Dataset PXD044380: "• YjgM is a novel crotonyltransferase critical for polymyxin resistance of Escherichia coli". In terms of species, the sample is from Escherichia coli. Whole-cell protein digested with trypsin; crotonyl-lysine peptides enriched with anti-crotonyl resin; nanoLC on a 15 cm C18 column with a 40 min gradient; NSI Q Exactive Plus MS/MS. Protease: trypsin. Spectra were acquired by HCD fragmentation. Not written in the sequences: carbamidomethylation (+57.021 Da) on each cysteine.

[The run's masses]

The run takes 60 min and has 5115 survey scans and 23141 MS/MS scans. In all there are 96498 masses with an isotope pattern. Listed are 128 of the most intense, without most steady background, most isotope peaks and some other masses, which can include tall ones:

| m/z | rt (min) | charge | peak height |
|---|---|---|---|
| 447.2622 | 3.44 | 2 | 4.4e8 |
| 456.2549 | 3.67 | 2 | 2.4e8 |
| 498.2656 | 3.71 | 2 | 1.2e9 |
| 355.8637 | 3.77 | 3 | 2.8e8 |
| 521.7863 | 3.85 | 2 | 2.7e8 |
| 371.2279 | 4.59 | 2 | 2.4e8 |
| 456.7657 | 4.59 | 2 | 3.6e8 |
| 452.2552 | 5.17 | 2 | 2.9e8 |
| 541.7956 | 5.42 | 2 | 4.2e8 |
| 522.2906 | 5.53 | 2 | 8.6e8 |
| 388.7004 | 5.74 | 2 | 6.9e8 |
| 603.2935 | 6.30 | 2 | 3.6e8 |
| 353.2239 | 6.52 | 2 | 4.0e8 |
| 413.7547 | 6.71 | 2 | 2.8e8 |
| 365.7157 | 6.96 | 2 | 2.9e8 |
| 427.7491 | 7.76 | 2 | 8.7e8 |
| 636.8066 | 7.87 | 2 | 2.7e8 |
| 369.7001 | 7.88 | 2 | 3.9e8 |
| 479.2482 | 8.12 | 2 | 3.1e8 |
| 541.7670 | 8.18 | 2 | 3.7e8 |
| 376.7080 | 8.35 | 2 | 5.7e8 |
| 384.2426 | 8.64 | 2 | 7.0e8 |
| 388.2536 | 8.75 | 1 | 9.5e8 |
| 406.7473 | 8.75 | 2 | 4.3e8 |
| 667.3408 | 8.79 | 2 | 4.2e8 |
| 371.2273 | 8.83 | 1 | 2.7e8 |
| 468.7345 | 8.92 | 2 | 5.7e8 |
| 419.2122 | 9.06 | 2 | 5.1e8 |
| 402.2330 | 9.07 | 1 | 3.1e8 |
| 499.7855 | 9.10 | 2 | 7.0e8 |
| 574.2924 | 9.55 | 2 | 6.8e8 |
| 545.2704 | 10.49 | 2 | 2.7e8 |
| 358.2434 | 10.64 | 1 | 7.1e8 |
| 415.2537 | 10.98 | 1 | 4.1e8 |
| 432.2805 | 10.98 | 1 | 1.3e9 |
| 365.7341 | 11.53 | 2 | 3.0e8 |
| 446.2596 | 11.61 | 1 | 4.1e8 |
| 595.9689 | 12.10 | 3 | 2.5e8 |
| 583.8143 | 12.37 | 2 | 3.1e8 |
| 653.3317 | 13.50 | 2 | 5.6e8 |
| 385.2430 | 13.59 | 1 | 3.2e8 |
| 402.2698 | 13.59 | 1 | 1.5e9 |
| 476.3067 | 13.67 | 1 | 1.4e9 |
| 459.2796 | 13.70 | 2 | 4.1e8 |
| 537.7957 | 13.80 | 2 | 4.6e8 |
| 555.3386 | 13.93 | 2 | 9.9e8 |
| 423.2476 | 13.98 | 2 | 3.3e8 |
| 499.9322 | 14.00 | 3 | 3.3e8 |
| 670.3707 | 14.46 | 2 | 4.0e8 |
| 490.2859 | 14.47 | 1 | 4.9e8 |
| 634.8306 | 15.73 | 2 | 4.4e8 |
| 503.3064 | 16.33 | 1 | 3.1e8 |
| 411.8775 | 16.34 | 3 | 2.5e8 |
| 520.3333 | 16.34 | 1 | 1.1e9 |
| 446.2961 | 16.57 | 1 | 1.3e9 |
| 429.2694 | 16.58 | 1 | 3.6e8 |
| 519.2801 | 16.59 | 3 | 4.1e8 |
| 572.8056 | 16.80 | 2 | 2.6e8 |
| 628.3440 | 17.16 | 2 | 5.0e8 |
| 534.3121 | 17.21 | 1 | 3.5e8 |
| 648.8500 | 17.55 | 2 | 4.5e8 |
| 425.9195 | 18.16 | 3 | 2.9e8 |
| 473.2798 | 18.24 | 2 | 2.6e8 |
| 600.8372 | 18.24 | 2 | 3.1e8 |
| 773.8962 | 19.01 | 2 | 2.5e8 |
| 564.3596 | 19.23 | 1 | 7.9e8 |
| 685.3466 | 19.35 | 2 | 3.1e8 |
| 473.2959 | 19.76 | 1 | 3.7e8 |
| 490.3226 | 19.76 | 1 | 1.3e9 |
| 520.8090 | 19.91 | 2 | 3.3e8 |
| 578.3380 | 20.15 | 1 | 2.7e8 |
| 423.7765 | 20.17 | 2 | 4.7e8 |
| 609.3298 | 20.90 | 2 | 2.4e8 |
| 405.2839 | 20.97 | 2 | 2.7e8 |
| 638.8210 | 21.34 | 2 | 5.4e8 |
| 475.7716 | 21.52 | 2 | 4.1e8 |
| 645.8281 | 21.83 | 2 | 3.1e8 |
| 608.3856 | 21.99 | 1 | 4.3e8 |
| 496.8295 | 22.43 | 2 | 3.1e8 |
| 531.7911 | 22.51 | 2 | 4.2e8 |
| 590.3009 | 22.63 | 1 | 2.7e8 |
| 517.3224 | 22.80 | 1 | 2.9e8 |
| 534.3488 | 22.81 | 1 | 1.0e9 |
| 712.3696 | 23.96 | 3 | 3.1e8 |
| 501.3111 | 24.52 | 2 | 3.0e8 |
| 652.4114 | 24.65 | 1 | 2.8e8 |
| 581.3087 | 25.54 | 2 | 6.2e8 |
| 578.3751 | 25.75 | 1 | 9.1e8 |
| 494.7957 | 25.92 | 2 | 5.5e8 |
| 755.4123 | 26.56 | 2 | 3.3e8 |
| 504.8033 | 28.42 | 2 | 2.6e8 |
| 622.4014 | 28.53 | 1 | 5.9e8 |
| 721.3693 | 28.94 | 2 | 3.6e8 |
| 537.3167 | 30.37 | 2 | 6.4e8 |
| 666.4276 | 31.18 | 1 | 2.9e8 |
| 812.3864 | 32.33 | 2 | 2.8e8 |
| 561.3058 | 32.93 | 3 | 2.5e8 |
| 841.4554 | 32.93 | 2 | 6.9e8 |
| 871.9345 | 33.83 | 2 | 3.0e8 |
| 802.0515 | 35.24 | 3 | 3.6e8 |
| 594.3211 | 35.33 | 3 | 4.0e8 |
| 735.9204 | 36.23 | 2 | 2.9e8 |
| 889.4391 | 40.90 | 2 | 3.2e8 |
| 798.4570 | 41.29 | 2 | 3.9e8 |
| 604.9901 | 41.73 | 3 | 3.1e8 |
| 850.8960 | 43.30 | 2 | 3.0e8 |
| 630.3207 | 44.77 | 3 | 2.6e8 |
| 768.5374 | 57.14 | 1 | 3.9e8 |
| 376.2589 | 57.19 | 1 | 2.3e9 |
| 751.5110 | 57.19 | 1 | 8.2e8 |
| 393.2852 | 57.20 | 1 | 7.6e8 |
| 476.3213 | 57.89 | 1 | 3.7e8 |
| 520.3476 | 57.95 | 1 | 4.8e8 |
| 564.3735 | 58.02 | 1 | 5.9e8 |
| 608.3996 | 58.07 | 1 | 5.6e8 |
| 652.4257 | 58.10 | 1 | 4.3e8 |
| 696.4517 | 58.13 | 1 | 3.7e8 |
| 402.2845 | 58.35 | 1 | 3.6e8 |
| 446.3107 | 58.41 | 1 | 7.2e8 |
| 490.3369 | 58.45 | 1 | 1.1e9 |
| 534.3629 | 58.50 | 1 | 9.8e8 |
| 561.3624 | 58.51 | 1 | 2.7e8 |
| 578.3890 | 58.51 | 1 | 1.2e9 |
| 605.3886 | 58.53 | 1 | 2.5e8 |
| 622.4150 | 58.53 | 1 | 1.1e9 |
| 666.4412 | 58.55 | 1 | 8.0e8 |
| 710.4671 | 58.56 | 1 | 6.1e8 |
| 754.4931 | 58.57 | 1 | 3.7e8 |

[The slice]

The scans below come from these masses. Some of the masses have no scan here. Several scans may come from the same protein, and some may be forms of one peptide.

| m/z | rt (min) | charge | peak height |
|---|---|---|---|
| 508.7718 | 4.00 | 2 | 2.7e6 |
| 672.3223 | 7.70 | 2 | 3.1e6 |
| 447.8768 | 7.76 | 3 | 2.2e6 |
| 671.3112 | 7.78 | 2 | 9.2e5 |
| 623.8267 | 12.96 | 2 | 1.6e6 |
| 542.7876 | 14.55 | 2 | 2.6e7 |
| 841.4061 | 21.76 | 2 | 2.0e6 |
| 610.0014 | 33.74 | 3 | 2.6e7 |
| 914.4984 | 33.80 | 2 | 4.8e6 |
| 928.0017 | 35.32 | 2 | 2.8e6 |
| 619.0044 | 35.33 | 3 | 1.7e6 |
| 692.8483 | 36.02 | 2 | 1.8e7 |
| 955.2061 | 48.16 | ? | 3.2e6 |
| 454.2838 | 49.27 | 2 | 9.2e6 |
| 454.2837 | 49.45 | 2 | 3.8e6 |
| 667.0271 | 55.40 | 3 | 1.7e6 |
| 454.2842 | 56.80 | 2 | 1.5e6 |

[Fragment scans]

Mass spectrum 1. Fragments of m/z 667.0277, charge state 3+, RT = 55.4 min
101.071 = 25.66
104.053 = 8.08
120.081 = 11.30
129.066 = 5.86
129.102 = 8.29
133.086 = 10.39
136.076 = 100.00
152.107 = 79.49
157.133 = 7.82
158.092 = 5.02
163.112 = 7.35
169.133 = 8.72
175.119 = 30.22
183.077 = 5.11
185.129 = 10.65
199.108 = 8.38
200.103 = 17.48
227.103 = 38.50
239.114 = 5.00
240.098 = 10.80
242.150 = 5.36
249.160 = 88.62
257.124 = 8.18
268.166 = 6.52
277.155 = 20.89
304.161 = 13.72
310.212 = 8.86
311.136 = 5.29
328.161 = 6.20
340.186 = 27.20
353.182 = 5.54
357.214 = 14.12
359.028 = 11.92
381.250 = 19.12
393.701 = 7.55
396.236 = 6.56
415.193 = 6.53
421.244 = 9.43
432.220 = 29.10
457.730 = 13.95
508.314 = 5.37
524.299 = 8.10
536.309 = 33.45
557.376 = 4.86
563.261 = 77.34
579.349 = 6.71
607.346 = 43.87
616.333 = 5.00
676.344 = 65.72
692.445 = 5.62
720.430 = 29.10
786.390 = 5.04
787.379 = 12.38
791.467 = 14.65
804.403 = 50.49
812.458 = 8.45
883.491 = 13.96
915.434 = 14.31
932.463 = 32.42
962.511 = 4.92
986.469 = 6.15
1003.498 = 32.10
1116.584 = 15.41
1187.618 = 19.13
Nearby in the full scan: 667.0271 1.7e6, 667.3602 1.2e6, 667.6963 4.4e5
Leading candidate: YLPELK[Crotonyl]ALAQQLMQER
Estimated confidence: secure
Protein: N-acetylneuraminate lyase (nanA, P0A6L5)
Assigned peaks: 175.119 -> y1, 304.161 -> y2, 432.220 -> y3, 563.261 -> y4, 676.344 -> y5, 804.403 -> y6, 932.463 -> y7, 1003.498 -> y8, 1116.584 -> y9, 1187.618 -> y10, 277.155 -> b2, 616.333 -> b5, 812.458 -> b6, 883.491 -> b7, 158.092 -> y1-NH3, 415.193 -> y3-NH3, 786.390 -> y6-H2O, 787.379 -> y6-NH3, 393.701 -> y6-H2O^2+, 915.434 -> y7-NH3, 457.730 -> y7-H2O^2+, 986.469 -> y8-NH3, 249.160 -> a2, 157.133 -> int(AL-CO), 185.129 -> int(AL), 199.108 -> int(PE-CO), 200.103 -> int(AQ), 227.103 -> int(PE), 242.150 -> int(QL), 257.124 -> int(QQ), 268.166 -> int(K[Crotonyl]A), 310.212 -> int(LK[Crotonyl]), 328.161 -> int(AQQ), 340.186 -> int(LPE), 381.250 -> int(LK[Crotonyl]A), 536.309 -> int(PELK[Crotonyl]), 607.346 -> int(PELK[Crotonyl]A), 720.430 -> int(PELK[Crotonyl]AL), 101.071 -> imm(Q), 104.053 -> imm(M), 136.076 -> imm(Y)

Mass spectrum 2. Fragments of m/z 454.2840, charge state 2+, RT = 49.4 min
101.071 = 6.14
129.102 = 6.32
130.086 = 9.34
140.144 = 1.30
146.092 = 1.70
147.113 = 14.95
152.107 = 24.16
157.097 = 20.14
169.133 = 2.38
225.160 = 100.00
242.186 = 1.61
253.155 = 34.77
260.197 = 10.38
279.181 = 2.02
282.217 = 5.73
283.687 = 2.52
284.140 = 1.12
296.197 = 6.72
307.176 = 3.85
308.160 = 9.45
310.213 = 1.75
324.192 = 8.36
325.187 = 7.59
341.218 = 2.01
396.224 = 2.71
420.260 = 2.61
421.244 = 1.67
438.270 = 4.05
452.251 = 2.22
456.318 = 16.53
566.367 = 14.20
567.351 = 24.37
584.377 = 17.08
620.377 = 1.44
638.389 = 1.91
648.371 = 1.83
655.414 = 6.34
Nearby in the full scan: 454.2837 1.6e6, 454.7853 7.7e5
Leading candidate: [Gln->pyro-Glu]-QK[Crotonyl]IINIK
Estimated confidence: favoured
Protein: Integrase (ECs_3512, A0A0H3JG90), if the peptide is right
Assigned peaks: 147.113 -> y1, 260.197 -> y2, 308.160 -> b2, 421.244 -> b3, 648.371 -> b5, 129.102 -> y1-H2O, 130.086 -> y1-NH3, 242.186 -> y2-H2O, 620.377 -> a5, 101.071 -> imm(Q)

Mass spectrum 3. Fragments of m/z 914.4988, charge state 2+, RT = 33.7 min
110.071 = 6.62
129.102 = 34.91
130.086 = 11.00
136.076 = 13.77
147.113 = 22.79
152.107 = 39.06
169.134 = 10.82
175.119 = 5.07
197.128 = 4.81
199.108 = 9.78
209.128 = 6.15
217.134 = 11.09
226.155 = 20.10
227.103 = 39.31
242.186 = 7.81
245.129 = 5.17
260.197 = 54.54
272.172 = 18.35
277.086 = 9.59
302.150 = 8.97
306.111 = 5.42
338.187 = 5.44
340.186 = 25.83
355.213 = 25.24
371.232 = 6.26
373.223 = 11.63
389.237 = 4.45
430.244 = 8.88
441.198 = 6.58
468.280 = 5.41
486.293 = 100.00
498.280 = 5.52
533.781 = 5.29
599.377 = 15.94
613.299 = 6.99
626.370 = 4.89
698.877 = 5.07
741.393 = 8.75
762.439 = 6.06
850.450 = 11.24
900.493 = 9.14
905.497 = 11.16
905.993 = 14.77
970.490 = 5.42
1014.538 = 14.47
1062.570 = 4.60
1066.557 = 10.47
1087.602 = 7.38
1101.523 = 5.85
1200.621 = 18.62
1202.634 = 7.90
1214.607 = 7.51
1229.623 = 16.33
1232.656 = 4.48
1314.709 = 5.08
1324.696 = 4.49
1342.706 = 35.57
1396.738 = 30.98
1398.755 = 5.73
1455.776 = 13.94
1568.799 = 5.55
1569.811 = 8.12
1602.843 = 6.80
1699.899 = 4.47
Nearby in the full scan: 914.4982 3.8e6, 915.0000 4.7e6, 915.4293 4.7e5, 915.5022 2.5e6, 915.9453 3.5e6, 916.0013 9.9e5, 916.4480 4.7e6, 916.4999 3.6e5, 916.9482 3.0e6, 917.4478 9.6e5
Leading candidate: KPFGPVDEK[Crotonyl]YLPELK
Estimated confidence: secure
Protein: N-acetylneuraminate lyase (nanA, P0A6L5)
Assigned peaks: 147.113 -> y1, 260.197 -> y2, 389.237 -> y3, 486.293 -> y4, 599.377 -> y5, 762.439 -> y6, 1087.602 -> y8, 1202.634 -> y9, 1398.755 -> y11, 1455.776 -> y12, 1602.843 -> y13, 1699.899 -> y14, 850.450 -> y14^2+, 226.155 -> b2, 373.223 -> b3, 430.244 -> b4, 626.370 -> b6, 741.393 -> b7, 1066.557 -> b9, 533.781 -> b9^2+, 1229.623 -> b10, 1342.706 -> b11, 1568.799 -> b13, 129.102 -> y1-H2O, 130.086 -> y1-NH3, 242.186 -> y2-H2O, 371.232 -> y3-H2O, 468.280 -> y4-H2O, 209.128 -> b2-NH3, 355.213 -> b3-H2O, 1324.696 -> b11-H2O, 1314.709 -> a11, 905.497 -> precursor-H2O^2+, 905.993 -> precursor-NH3^2+, 169.134 -> int(PV-CO), 197.128 -> int(PV), 199.108 -> int(PE-CO), 217.134 -> int(PF-CO), 227.103 -> int(PE), 245.129 -> int(PF), 302.150 -> int(PFG), 340.186 -> int(LPE), 441.198 -> int(DEK[Crotonyl]), 613.299 -> int(PFGPVD), 136.076 -> imm(Y), 1569.811 -> b13 isotope

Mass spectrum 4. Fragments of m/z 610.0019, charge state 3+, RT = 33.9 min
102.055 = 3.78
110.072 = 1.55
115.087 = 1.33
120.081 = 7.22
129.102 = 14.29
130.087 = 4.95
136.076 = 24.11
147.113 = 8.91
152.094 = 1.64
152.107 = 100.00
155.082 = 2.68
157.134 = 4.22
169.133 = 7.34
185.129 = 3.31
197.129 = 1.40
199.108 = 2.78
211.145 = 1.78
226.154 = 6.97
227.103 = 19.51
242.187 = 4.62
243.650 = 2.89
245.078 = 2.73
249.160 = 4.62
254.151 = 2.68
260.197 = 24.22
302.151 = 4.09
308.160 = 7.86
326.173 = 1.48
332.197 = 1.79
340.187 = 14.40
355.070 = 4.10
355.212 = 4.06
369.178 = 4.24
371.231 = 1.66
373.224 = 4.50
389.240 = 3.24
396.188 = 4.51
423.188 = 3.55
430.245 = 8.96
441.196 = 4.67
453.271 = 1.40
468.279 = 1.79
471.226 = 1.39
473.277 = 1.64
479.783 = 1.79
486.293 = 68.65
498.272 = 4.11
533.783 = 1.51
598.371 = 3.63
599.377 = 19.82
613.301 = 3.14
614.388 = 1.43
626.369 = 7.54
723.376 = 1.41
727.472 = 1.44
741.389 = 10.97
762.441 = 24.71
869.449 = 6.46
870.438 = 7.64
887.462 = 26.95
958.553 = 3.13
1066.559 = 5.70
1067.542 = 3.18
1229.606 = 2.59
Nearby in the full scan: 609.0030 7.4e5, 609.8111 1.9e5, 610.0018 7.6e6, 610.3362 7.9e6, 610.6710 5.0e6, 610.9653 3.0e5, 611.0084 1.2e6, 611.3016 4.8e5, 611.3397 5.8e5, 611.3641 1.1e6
The same neutral mass as scan 3, at another charge and at about the same time. Shared peaks include scan 3's b9, b9^2+, y1, y2, y3, y4, y5 and y6.
Leading candidate: KPFGPVDEK[Crotonyl]YLPELK
Estimated confidence: secure
Protein: N-acetylneuraminate lyase (nanA, P0A6L5)
Assigned peaks: 147.113 -> y1, 260.197 -> y2, 389.240 -> y3, 486.293 -> y4, 243.650 -> y4^2+, 599.377 -> y5, 762.441 -> y6, 958.553 -> y7, 479.783 -> y7^2+, 226.154 -> b2, 373.224 -> b3, 430.245 -> b4, 626.369 -> b6, 741.389 -> b7, 870.438 -> b8, 1066.559 -> b9, 533.783 -> b9^2+, 129.102 -> y1-H2O, 130.087 -> y1-NH3, 242.187 -> y2-H2O, 371.231 -> y3-H2O, 468.279 -> y4-H2O, 355.212 -> b3-H2O, 723.376 -> b7-H2O, 598.371 -> a6, 155.082 -> int(GP), 169.133 -> int(PV-CO), 197.129 -> int(PV), 199.108 -> int(PE-CO), 211.145 -> int(LP), 227.103 -> int(PE), 245.078 -> int(DE), 254.151 -> int(GPV), 302.151 -> int(PFG), 308.160 -> int(EK[Crotonyl]-H2O), 326.173 -> int(EK[Crotonyl]), 340.187 -> int(LPE), 369.178 -> int(GPVD), 423.188 -> int(DEK[Crotonyl]-H2O), 441.196 -> int(DEK[Crotonyl]), 453.271 -> int(LPEL), 473.277 -> int(K[Crotonyl]YL), 498.272 -> int(PFGPV), 613.301 -> int(PFGPVD), 102.055 -> imm(E), 120.081 -> imm(F), 136.076 -> imm(Y)

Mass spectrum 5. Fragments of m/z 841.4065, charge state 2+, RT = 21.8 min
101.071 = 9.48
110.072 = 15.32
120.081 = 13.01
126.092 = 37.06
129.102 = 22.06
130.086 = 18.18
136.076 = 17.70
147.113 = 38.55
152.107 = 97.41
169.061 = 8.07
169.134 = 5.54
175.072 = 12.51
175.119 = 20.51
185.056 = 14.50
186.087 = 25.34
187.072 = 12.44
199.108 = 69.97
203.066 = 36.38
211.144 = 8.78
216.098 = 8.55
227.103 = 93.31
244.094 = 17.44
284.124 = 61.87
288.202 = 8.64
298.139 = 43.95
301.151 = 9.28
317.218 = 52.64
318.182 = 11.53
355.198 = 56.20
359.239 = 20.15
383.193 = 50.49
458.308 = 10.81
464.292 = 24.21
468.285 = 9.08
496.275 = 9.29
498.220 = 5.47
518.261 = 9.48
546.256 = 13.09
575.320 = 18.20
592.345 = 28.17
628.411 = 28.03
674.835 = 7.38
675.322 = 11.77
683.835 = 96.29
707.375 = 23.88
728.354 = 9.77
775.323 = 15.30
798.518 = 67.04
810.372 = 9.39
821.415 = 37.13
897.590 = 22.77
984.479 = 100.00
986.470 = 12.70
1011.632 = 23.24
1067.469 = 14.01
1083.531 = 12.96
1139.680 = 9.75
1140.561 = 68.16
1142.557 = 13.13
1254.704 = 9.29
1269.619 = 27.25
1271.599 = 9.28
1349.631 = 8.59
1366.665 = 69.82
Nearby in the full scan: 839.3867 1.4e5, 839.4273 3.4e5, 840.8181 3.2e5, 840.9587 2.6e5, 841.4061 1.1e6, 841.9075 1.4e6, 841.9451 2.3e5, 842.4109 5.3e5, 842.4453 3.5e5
Leading candidate: not identified

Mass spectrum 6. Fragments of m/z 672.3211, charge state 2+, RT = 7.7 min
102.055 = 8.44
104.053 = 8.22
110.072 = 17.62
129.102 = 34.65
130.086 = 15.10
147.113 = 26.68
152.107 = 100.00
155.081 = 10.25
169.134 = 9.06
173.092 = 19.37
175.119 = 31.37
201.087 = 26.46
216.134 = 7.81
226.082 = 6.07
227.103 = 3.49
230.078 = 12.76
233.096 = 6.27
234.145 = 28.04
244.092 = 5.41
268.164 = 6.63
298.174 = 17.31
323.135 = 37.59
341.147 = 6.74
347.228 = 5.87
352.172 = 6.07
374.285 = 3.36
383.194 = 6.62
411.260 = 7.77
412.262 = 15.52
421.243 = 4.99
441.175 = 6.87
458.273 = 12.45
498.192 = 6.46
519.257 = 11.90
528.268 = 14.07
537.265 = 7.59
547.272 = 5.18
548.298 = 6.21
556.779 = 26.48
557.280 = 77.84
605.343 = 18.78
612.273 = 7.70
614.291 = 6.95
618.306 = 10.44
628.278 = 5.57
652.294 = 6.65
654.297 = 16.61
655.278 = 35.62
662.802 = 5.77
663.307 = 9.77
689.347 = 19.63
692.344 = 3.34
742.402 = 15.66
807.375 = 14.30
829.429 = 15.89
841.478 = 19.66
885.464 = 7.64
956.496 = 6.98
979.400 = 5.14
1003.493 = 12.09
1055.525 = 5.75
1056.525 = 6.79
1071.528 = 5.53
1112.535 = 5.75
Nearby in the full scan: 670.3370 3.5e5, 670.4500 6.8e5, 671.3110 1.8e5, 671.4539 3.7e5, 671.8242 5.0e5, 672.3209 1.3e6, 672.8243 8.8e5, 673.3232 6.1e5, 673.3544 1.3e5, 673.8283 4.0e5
Leading candidate: NDGPESHFSK[Crotonyl]R as its M+2 isotope
Estimated confidence: probable
Protein: Phospho-N-acetylmuramoyl-pentapeptide-transferase (mraY, P64258)
Assigned peaks: 175.119 -> y1, 458.273 -> y3, 605.343 -> y4, 742.402 -> y5, 829.429 -> y6, 1055.525 -> y8, 528.268 -> y8^2+, 556.779 -> y9^2+, 614.291 -> y10^2+, 230.078 -> b2, 519.257 -> y8-H2O^2+, 662.802 -> precursor-NH3^2+, 102.055 -> imm(E), 110.072 -> imm(H), 557.280 -> y9^2+ isotope, 663.307 -> precursor-NH3^2+ isotope, 1056.525 -> y8 isotope

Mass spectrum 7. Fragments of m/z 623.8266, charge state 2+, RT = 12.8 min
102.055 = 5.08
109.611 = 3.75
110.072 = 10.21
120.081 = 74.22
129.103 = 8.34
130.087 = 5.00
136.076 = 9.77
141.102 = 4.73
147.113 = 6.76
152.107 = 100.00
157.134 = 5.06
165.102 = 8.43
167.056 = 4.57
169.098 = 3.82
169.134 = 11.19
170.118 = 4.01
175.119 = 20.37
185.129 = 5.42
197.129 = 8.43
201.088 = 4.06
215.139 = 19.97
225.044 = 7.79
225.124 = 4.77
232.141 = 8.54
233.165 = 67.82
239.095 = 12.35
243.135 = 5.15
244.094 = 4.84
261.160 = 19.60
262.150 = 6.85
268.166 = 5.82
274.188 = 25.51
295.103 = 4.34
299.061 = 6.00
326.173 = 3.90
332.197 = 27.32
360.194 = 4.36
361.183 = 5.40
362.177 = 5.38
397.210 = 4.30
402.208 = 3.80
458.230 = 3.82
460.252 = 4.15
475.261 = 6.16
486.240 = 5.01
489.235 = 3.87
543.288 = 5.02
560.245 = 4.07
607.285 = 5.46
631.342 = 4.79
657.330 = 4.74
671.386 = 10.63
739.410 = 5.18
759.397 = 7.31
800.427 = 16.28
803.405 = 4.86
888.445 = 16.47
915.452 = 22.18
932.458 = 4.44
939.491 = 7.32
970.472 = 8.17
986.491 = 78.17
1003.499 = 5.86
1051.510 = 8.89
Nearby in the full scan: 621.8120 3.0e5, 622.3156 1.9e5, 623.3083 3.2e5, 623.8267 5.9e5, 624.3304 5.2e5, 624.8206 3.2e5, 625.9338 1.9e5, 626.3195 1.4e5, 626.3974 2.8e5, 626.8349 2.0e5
Leading candidate: FIADEK[Crotonyl]NVSR
Estimated confidence: secure
Protein: Exu regulon transcriptional regulator (exuR, P0ACL3)
Assigned peaks: 175.119 -> y1, 262.150 -> y2, 475.261 -> y4, 671.386 -> y5, 800.427 -> y6, 915.452 -> y7, 458.230 -> y7^2+, 986.491 -> y8, 261.160 -> b2, 332.197 -> b3, 233.165 -> a2, 157.134 -> int(IA-CO), 185.129 -> int(IA), 326.173 -> int(EK[Crotonyl]), 102.055 -> imm(E), 120.081 -> imm(F)

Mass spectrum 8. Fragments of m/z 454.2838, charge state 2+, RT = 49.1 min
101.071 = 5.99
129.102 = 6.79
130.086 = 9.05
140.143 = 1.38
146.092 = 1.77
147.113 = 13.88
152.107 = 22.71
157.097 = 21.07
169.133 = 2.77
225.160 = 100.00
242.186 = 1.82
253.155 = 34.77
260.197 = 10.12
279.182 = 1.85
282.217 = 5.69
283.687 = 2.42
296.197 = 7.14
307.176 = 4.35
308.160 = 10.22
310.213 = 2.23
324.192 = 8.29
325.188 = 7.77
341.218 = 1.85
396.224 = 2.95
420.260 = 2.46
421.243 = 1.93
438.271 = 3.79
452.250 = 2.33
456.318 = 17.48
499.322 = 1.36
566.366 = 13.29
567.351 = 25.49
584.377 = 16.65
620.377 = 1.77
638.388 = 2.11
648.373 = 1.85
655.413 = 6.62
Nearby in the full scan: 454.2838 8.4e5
Leading candidate: [Gln->pyro-Glu]-QK[Crotonyl]IINIK
Estimated confidence: favoured
Protein: Integrase (ECs_3512, A0A0H3JG90), if the peptide is right
Assigned peaks: 147.113 -> y1, 260.197 -> y2, 308.160 -> b2, 421.243 -> b3, 648.373 -> b5, 129.102 -> y1-H2O, 130.086 -> y1-NH3, 242.186 -> y2-H2O, 620.377 -> a5, 101.071 -> imm(Q)

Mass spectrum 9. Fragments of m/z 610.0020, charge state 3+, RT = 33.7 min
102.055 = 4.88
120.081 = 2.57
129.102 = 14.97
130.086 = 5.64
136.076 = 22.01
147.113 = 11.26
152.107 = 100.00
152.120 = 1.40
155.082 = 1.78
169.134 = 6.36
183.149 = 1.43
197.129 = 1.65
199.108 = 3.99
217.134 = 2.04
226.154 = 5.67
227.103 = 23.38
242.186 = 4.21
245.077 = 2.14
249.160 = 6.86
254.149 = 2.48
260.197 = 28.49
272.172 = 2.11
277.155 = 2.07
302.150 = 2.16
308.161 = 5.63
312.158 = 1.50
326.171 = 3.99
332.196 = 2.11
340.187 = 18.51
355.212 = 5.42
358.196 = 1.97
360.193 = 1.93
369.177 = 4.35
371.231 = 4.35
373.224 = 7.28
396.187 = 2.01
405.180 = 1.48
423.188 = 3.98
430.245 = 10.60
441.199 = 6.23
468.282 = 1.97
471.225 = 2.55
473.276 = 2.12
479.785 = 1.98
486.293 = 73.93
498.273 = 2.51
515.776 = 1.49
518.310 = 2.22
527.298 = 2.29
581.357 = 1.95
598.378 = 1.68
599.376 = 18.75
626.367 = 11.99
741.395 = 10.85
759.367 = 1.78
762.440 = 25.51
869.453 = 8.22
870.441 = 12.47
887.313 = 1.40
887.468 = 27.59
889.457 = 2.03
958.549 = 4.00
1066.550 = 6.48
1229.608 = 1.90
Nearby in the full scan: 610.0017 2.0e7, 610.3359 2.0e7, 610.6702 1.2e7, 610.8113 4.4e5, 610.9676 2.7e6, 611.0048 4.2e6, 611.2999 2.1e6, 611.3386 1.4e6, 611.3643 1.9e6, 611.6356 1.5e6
Same precursor as scan 4 and at about the same time. The peaks in common include scan 4's b8, b9, y1, y2, y4, y5, y6 and y7^2+.
Leading candidate: KPFGPVDEK[Crotonyl]YLPELK
Estimated confidence: secure
Protein: N-acetylneuraminate lyase (nanA, P0A6L5)
Assigned peaks: 147.113 -> y1, 260.197 -> y2, 486.293 -> y4, 599.376 -> y5, 762.440 -> y6, 479.785 -> y7^2+, 226.154 -> b2, 373.224 -> b3, 430.245 -> b4, 527.298 -> b5, 626.367 -> b6, 741.395 -> b7, 870.441 -> b8, 1066.550 -> b9, 129.102 -> y1-H2O, 130.086 -> y1-NH3, 242.186 -> y2-H2O, 371.231 -> y3-H2O, 468.282 -> y4-H2O, 355.212 -> b3-H2O, 155.082 -> int(GP), 169.134 -> int(PV-CO), 197.129 -> int(PV), 199.108 -> int(PE-CO), 227.103 -> int(PE), 245.077 -> int(DE), 249.160 -> int(YL-CO), 254.149 -> int(GPV), 277.155 -> int(YL), 302.150 -> int(PFG), 308.161 -> int(EK[Crotonyl]-H2O), 312.158 -> int(PVD), 326.171 -> int(EK[Crotonyl]), 332.196 -> int(K[Crotonyl]Y-CO), 340.187 -> int(LPE), 360.193 -> int(K[Crotonyl]Y), 369.177 -> int(GPVD), 423.188 -> int(DEK[Crotonyl]-H2O), 441.199 -> int(DEK[Crotonyl]), 473.276 -> int(K[Crotonyl]YL), 498.273 -> int(PFGPV), 102.055 -> imm(E), 120.081 -> imm(F), 136.076 -> imm(Y)

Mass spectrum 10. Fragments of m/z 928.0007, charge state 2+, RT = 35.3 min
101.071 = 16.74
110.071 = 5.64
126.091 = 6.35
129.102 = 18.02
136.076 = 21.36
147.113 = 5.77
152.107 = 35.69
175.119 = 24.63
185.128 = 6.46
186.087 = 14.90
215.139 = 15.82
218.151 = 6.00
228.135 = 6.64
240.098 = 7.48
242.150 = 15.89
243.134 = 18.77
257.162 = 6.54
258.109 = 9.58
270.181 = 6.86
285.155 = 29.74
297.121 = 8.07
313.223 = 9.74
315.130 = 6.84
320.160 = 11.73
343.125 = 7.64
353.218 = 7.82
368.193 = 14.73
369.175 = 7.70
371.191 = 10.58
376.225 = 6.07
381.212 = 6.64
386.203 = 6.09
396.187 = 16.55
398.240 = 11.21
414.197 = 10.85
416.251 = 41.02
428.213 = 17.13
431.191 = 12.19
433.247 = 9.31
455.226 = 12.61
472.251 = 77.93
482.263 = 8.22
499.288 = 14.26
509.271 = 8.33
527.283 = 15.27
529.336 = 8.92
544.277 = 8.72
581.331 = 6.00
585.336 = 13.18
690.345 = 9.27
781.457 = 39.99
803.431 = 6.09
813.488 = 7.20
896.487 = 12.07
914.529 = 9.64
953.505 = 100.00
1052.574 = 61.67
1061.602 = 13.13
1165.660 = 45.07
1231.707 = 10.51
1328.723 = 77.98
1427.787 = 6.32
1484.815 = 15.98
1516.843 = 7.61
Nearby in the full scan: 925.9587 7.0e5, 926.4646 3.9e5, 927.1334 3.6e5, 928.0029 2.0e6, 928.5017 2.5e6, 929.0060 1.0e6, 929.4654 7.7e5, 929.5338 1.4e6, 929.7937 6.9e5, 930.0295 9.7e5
Leading candidate: IEQGVYLVGDK[Crotonyl]LPAER
Estimated confidence: secure
Protein: Exu regulon transcriptional regulator (exuR, P0ACL3)
Assigned peaks: 175.119 -> y1, 472.251 -> y4, 585.336 -> y5, 781.457 -> y6, 896.487 -> y7, 953.505 -> y8, 1052.574 -> y9, 1165.660 -> y10, 1328.723 -> y11, 1427.787 -> y12, 1484.815 -> y13, 243.134 -> b2, 371.191 -> b3, 428.213 -> b4, 527.283 -> b5, 690.345 -> b6, 803.431 -> b7, 455.226 -> y4-NH3, 509.271 -> b5-H2O, 215.139 -> a2, 499.288 -> a5, 186.087 -> int(QG), 240.098 -> int(EQ-H2O), 258.109 -> int(EQ), 270.181 -> int(LVG), 285.155 -> int(QGV), 297.121 -> int(EQG-H2O), 315.130 -> int(EQG), 320.160 -> int(GVY), 369.175 -> int(GDK[Crotonyl]), 376.225 -> int(VYL), 414.197 -> int(EQGV), 433.247 -> int(GVYL), 482.263 -> int(GDK[Crotonyl]L), 101.071 -> imm(Q), 136.076 -> imm(Y)

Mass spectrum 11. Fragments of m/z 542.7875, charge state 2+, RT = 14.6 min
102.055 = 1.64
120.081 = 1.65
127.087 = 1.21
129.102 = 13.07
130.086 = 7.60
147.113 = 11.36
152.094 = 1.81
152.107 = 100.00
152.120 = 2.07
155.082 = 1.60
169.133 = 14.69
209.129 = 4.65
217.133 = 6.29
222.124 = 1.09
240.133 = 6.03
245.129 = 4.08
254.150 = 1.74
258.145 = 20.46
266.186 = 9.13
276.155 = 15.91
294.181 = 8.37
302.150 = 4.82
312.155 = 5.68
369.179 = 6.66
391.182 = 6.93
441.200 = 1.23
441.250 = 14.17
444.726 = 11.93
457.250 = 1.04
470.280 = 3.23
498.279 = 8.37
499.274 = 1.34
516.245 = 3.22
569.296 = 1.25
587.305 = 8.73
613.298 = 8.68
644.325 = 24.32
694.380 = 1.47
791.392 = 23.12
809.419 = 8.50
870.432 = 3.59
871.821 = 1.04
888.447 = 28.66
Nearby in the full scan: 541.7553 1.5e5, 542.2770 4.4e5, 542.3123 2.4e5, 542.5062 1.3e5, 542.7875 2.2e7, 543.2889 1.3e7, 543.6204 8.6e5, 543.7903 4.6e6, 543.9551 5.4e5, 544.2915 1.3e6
Leading candidate: K[Crotonyl]PFGPVDEK
Estimated confidence: secure
Protein: N-acetylneuraminate lyase (nanA, P0A6L5)
Assigned peaks: 147.113 -> y1, 276.155 -> y2, 391.182 -> y3, 587.305 -> y5, 644.325 -> y6, 791.392 -> y7, 888.447 -> y8, 444.726 -> y8^2+, 294.181 -> b2, 441.250 -> b3, 809.419 -> b7, 129.102 -> y1-H2O, 130.086 -> y1-NH3, 258.145 -> y2-H2O, 569.296 -> y5-H2O, 870.432 -> y8-H2O, 169.133 -> a1, 266.186 -> a2, 127.087 -> int(GP-CO), 155.082 -> int(GP), 217.133 -> int(PF-CO), 245.129 -> int(PF), 254.150 -> int(GPV), 302.150 -> int(PFG), 312.155 -> int(PVD), 369.179 -> int(GPVD), 441.200 -> int(PVDE), 613.298 -> int(PFGPVD), 102.055 -> imm(E), 120.081 -> imm(F)

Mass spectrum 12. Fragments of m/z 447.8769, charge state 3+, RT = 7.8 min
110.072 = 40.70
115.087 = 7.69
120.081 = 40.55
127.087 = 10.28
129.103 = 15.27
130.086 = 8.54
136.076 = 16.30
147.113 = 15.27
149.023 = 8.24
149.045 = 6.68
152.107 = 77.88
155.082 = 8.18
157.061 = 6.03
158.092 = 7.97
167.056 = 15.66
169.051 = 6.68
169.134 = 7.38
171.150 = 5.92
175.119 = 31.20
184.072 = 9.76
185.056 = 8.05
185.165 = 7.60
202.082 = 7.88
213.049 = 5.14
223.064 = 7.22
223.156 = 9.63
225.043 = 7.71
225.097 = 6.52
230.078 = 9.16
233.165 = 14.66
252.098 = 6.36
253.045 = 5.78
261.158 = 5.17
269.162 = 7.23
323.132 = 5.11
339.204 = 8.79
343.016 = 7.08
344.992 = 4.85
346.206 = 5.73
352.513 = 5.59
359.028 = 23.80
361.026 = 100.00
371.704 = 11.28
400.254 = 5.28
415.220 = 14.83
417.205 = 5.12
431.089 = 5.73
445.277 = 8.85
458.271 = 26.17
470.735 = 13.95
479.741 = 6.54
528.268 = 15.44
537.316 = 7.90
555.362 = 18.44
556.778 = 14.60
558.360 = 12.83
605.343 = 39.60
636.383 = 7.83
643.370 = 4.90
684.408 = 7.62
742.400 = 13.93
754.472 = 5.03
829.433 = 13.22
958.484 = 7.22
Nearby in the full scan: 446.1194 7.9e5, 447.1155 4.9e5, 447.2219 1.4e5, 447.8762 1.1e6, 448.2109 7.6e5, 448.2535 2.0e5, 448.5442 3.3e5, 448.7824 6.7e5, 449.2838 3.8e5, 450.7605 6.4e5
Leading candidate: NDGPESHFSK[Crotonyl]R
Estimated confidence: secure
Protein: Phospho-N-acetylmuramoyl-pentapeptide-transferase (mraY, P64258)
Assigned peaks: 175.119 -> y1, 458.271 -> y3, 605.343 -> y4, 742.400 -> y5, 371.704 -> y5^2+, 829.433 -> y6, 415.220 -> y6^2+, 958.484 -> y7, 479.741 -> y7^2+, 528.268 -> y8^2+, 352.513 -> y8^3+, 556.778 -> y9^2+, 230.078 -> b2, 158.092 -> y1-NH3, 470.735 -> y7-H2O^2+, 213.049 -> b2-NH3, 202.082 -> a2, 110.072 -> imm(H), 120.081 -> imm(F)

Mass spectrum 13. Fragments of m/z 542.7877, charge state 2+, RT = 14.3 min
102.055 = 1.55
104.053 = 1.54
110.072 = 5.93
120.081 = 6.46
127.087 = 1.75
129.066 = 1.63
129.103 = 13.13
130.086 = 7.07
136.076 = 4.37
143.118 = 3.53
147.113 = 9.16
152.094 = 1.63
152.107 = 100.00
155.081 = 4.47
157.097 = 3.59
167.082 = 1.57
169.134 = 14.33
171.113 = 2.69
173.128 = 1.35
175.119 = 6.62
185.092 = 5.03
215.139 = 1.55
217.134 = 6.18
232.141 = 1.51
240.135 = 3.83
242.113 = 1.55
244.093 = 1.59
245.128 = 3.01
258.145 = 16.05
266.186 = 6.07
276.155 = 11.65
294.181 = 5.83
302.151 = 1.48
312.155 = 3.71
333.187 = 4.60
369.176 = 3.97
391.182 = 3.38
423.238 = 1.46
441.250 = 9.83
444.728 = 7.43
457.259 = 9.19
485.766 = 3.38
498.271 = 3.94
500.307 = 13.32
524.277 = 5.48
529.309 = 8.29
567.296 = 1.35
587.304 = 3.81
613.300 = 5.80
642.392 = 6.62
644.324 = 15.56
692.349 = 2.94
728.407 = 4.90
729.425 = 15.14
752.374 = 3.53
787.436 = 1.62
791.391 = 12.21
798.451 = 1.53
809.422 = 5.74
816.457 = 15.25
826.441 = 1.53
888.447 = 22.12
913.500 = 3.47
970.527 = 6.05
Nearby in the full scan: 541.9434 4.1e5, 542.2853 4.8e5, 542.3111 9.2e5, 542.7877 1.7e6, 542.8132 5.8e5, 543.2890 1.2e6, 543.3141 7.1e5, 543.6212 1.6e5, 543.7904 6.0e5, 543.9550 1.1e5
The same precursor as scan 11 and at about the same time. Recurring here: that scan's y1, y2, y3, y5, y6, y7, y8 and y8^2+.
Leading candidate: K[Crotonyl]PFGPVDEK
Estimated confidence: secure
Protein: N-acetylneuraminate lyase (nanA, P0A6L5)
Assigned peaks: 147.113 -> y1, 276.155 -> y2, 391.182 -> y3, 587.304 -> y5, 644.324 -> y6, 791.391 -> y7, 888.447 -> y8, 444.728 -> y8^2+, 294.181 -> b2, 441.250 -> b3, 498.271 -> b4, 809.422 -> b7, 129.103 -> y1-H2O, 130.086 -> y1-NH3, 258.145 -> y2-H2O, 423.238 -> b3-H2O, 169.134 -> a1, 266.186 -> a2, 302.151 -> int(PFG), 312.155 -> int(PVD), 369.176 -> int(GPVD), 613.300 -> int(PFGPVD), 102.055 -> imm(E), 120.081 -> imm(F)

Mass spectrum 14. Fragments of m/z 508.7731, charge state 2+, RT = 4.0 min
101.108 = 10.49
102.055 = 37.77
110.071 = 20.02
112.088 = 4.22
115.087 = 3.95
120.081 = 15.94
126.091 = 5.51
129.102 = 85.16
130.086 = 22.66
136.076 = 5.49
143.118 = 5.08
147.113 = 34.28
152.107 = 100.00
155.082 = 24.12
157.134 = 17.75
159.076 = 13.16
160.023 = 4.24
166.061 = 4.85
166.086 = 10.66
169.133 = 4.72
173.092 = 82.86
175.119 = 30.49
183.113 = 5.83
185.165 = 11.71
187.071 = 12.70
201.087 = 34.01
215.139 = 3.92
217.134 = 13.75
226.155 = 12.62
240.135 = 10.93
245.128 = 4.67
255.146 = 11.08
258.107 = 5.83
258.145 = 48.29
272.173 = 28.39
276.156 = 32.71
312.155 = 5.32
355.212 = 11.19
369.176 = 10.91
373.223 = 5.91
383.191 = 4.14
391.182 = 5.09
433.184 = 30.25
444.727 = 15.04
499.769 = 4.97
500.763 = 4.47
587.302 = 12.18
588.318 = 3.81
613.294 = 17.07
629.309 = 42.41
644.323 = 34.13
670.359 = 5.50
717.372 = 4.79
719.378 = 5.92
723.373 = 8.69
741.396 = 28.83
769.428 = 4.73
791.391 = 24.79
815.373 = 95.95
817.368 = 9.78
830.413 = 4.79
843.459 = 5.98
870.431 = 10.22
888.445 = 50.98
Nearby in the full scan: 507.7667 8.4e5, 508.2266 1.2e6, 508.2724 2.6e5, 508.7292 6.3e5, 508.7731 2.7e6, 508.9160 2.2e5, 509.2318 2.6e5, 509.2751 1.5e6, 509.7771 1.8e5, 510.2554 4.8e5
Compared with scan 11, the neutral mass is about 68.03 Da lighter. Recurring here: scan 11's y1, y2, y3, y5, y6, y7, y8 and y8^2+. Moved by the same mass: scan 11's b2 to 226.155, b3 to 373.223, b7 to 741.396.
Leading candidate: KPFGPVDEK
Estimated confidence: secure
Protein: N-acetylneuraminate lyase (nanA, P0A6L5)
Assigned peaks: 147.113 -> y1, 276.156 -> y2, 391.182 -> y3, 587.302 -> y5, 644.323 -> y6, 791.391 -> y7, 888.445 -> y8, 444.727 -> y8^2+, 226.155 -> b2, 373.223 -> b3, 741.396 -> b7, 870.431 -> b8, 129.102 -> y1-H2O, 130.086 -> y1-NH3, 258.145 -> y2-H2O, 355.212 -> b3-H2O, 255.146 -> b5-H2O^2+, 101.108 -> a1, 499.769 -> precursor-H2O^2+, 312.155 -> int(PVD), 369.176 -> int(GPVD), 613.294 -> int(PFGPVD), 102.055 -> imm(E), 120.081 -> imm(F)

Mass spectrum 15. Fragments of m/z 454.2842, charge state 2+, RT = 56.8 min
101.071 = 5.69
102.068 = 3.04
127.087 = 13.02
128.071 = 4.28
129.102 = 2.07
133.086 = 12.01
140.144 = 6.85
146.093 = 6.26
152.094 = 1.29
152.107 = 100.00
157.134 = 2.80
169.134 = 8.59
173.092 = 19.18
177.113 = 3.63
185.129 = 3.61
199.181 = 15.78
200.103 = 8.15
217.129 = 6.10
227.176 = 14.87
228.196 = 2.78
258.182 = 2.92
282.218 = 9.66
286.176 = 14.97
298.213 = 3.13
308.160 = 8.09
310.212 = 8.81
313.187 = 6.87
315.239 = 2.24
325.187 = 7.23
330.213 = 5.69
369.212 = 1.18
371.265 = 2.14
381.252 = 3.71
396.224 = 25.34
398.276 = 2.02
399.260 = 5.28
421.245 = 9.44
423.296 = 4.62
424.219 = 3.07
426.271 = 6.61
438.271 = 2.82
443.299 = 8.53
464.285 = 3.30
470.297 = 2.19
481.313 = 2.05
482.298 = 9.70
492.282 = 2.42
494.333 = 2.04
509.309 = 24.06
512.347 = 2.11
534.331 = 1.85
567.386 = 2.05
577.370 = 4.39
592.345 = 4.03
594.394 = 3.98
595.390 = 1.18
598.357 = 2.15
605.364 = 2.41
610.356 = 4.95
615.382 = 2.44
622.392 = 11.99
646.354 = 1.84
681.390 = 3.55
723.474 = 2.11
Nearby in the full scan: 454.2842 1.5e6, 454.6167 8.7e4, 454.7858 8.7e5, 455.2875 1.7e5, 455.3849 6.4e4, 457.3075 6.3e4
Leading candidate: no confident match

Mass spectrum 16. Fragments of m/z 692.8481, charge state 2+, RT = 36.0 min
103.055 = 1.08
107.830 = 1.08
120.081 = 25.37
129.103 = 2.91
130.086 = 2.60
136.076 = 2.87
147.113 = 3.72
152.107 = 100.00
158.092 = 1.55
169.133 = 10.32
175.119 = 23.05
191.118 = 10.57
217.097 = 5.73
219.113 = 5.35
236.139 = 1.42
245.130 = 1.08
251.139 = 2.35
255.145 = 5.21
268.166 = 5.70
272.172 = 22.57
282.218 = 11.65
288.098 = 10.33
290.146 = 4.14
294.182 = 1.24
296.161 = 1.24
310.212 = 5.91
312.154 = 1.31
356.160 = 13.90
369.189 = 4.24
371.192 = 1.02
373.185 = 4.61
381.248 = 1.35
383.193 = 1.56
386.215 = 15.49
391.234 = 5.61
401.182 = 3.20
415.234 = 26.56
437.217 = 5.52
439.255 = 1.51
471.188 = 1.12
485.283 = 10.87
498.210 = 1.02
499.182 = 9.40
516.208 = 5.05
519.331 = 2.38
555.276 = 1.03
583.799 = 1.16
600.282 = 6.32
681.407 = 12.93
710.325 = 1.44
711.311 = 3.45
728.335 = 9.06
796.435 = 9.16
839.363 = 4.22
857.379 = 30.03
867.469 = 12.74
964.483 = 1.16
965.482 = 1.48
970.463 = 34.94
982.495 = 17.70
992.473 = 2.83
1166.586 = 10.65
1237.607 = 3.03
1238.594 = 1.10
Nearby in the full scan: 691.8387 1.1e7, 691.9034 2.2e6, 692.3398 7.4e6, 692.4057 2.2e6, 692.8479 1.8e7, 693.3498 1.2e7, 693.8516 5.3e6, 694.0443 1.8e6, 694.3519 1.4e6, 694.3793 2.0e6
Leading candidate: FAK[Crotonyl]LEQYFDR
Estimated confidence: secure
Protein: Ribosome hibernation promoting factor (hpf, P0AFX2)
Assigned peaks: 175.119 -> y1, 290.146 -> y2, 437.217 -> y3, 600.282 -> y4, 728.335 -> y5, 857.379 -> y6, 970.463 -> y7, 1166.586 -> y8, 583.799 -> y8^2+, 219.113 -> b2, 415.234 -> b3, 158.092 -> y1-NH3, 710.325 -> y5-H2O, 711.311 -> y5-NH3, 356.160 -> y5-NH3^2+, 839.363 -> y6-H2O, 191.118 -> a2, 268.166 -> int(AK[Crotonyl]), 282.218 -> int(K[Crotonyl]L-CO), 310.212 -> int(K[Crotonyl]L), 371.192 -> int(LEQ), 381.248 -> int(AK[Crotonyl]L), 439.255 -> int(K[Crotonyl]LE), 120.081 -> imm(F), 136.076 -> imm(Y)

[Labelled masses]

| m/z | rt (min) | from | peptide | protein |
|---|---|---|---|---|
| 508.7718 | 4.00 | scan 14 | KPFGPVDEK | nanA |
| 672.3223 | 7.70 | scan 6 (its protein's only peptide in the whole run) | NDGPESHFSK[Crotonyl]R as its M+2 isotope | mraY (rests on one peptide) |
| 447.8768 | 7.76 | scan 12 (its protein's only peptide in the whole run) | NDGPESHFSK[Crotonyl]R | mraY (rests on one peptide) |
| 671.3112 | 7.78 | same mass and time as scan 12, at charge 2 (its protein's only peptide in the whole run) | NDGPESHFSK[Crotonyl]R | mraY (rests on one peptide) |
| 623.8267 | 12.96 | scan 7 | FIADEK[Crotonyl]NVSR | exuR |
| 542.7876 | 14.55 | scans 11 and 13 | K[Crotonyl]PFGPVDEK | nanA |
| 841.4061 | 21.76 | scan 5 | unknown | - |
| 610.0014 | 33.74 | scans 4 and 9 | KPFGPVDEK[Crotonyl]YLPELK | nanA |
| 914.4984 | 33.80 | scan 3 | KPFGPVDEK[Crotonyl]YLPELK | nanA |
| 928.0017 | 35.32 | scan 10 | IEQGVYLVGDK[Crotonyl]LPAER | exuR |
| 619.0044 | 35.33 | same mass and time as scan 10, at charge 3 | IEQGVYLVGDK[Crotonyl]LPAER | exuR |
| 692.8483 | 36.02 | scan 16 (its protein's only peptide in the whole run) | FAK[Crotonyl]LEQYFDR | hpf (rests on one peptide) |
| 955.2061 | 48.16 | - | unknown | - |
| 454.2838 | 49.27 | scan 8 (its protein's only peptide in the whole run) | [Gln->pyro-Glu]-QK[Crotonyl]IINIK (uncertain) | Integrase (A0A0H3JG90), if the peptide is right (rests on one peptide) |
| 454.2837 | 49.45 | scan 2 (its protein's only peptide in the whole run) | [Gln->pyro-Glu]-QK[Crotonyl]IINIK (uncertain) | Integrase (A0A0H3JG90), if the peptide is right (rests on one peptide) |
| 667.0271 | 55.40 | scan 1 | YLPELK[Crotonyl]ALAQQLMQER | nanA |
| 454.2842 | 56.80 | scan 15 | unknown | - |

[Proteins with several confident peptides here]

- Scans 1, 3, 4, 9, 11, 13 and 14: 3 peptides of N-acetylneuraminate lyase (nanA, P0A6L5). These scans cover residues 272-296 of its 297 residues.
- Scans 7 and 10: 2 peptides of Exu regulon transcriptional regulator (exuR, P0ACL3). These scans cover residues 21-46 of its 258 residues.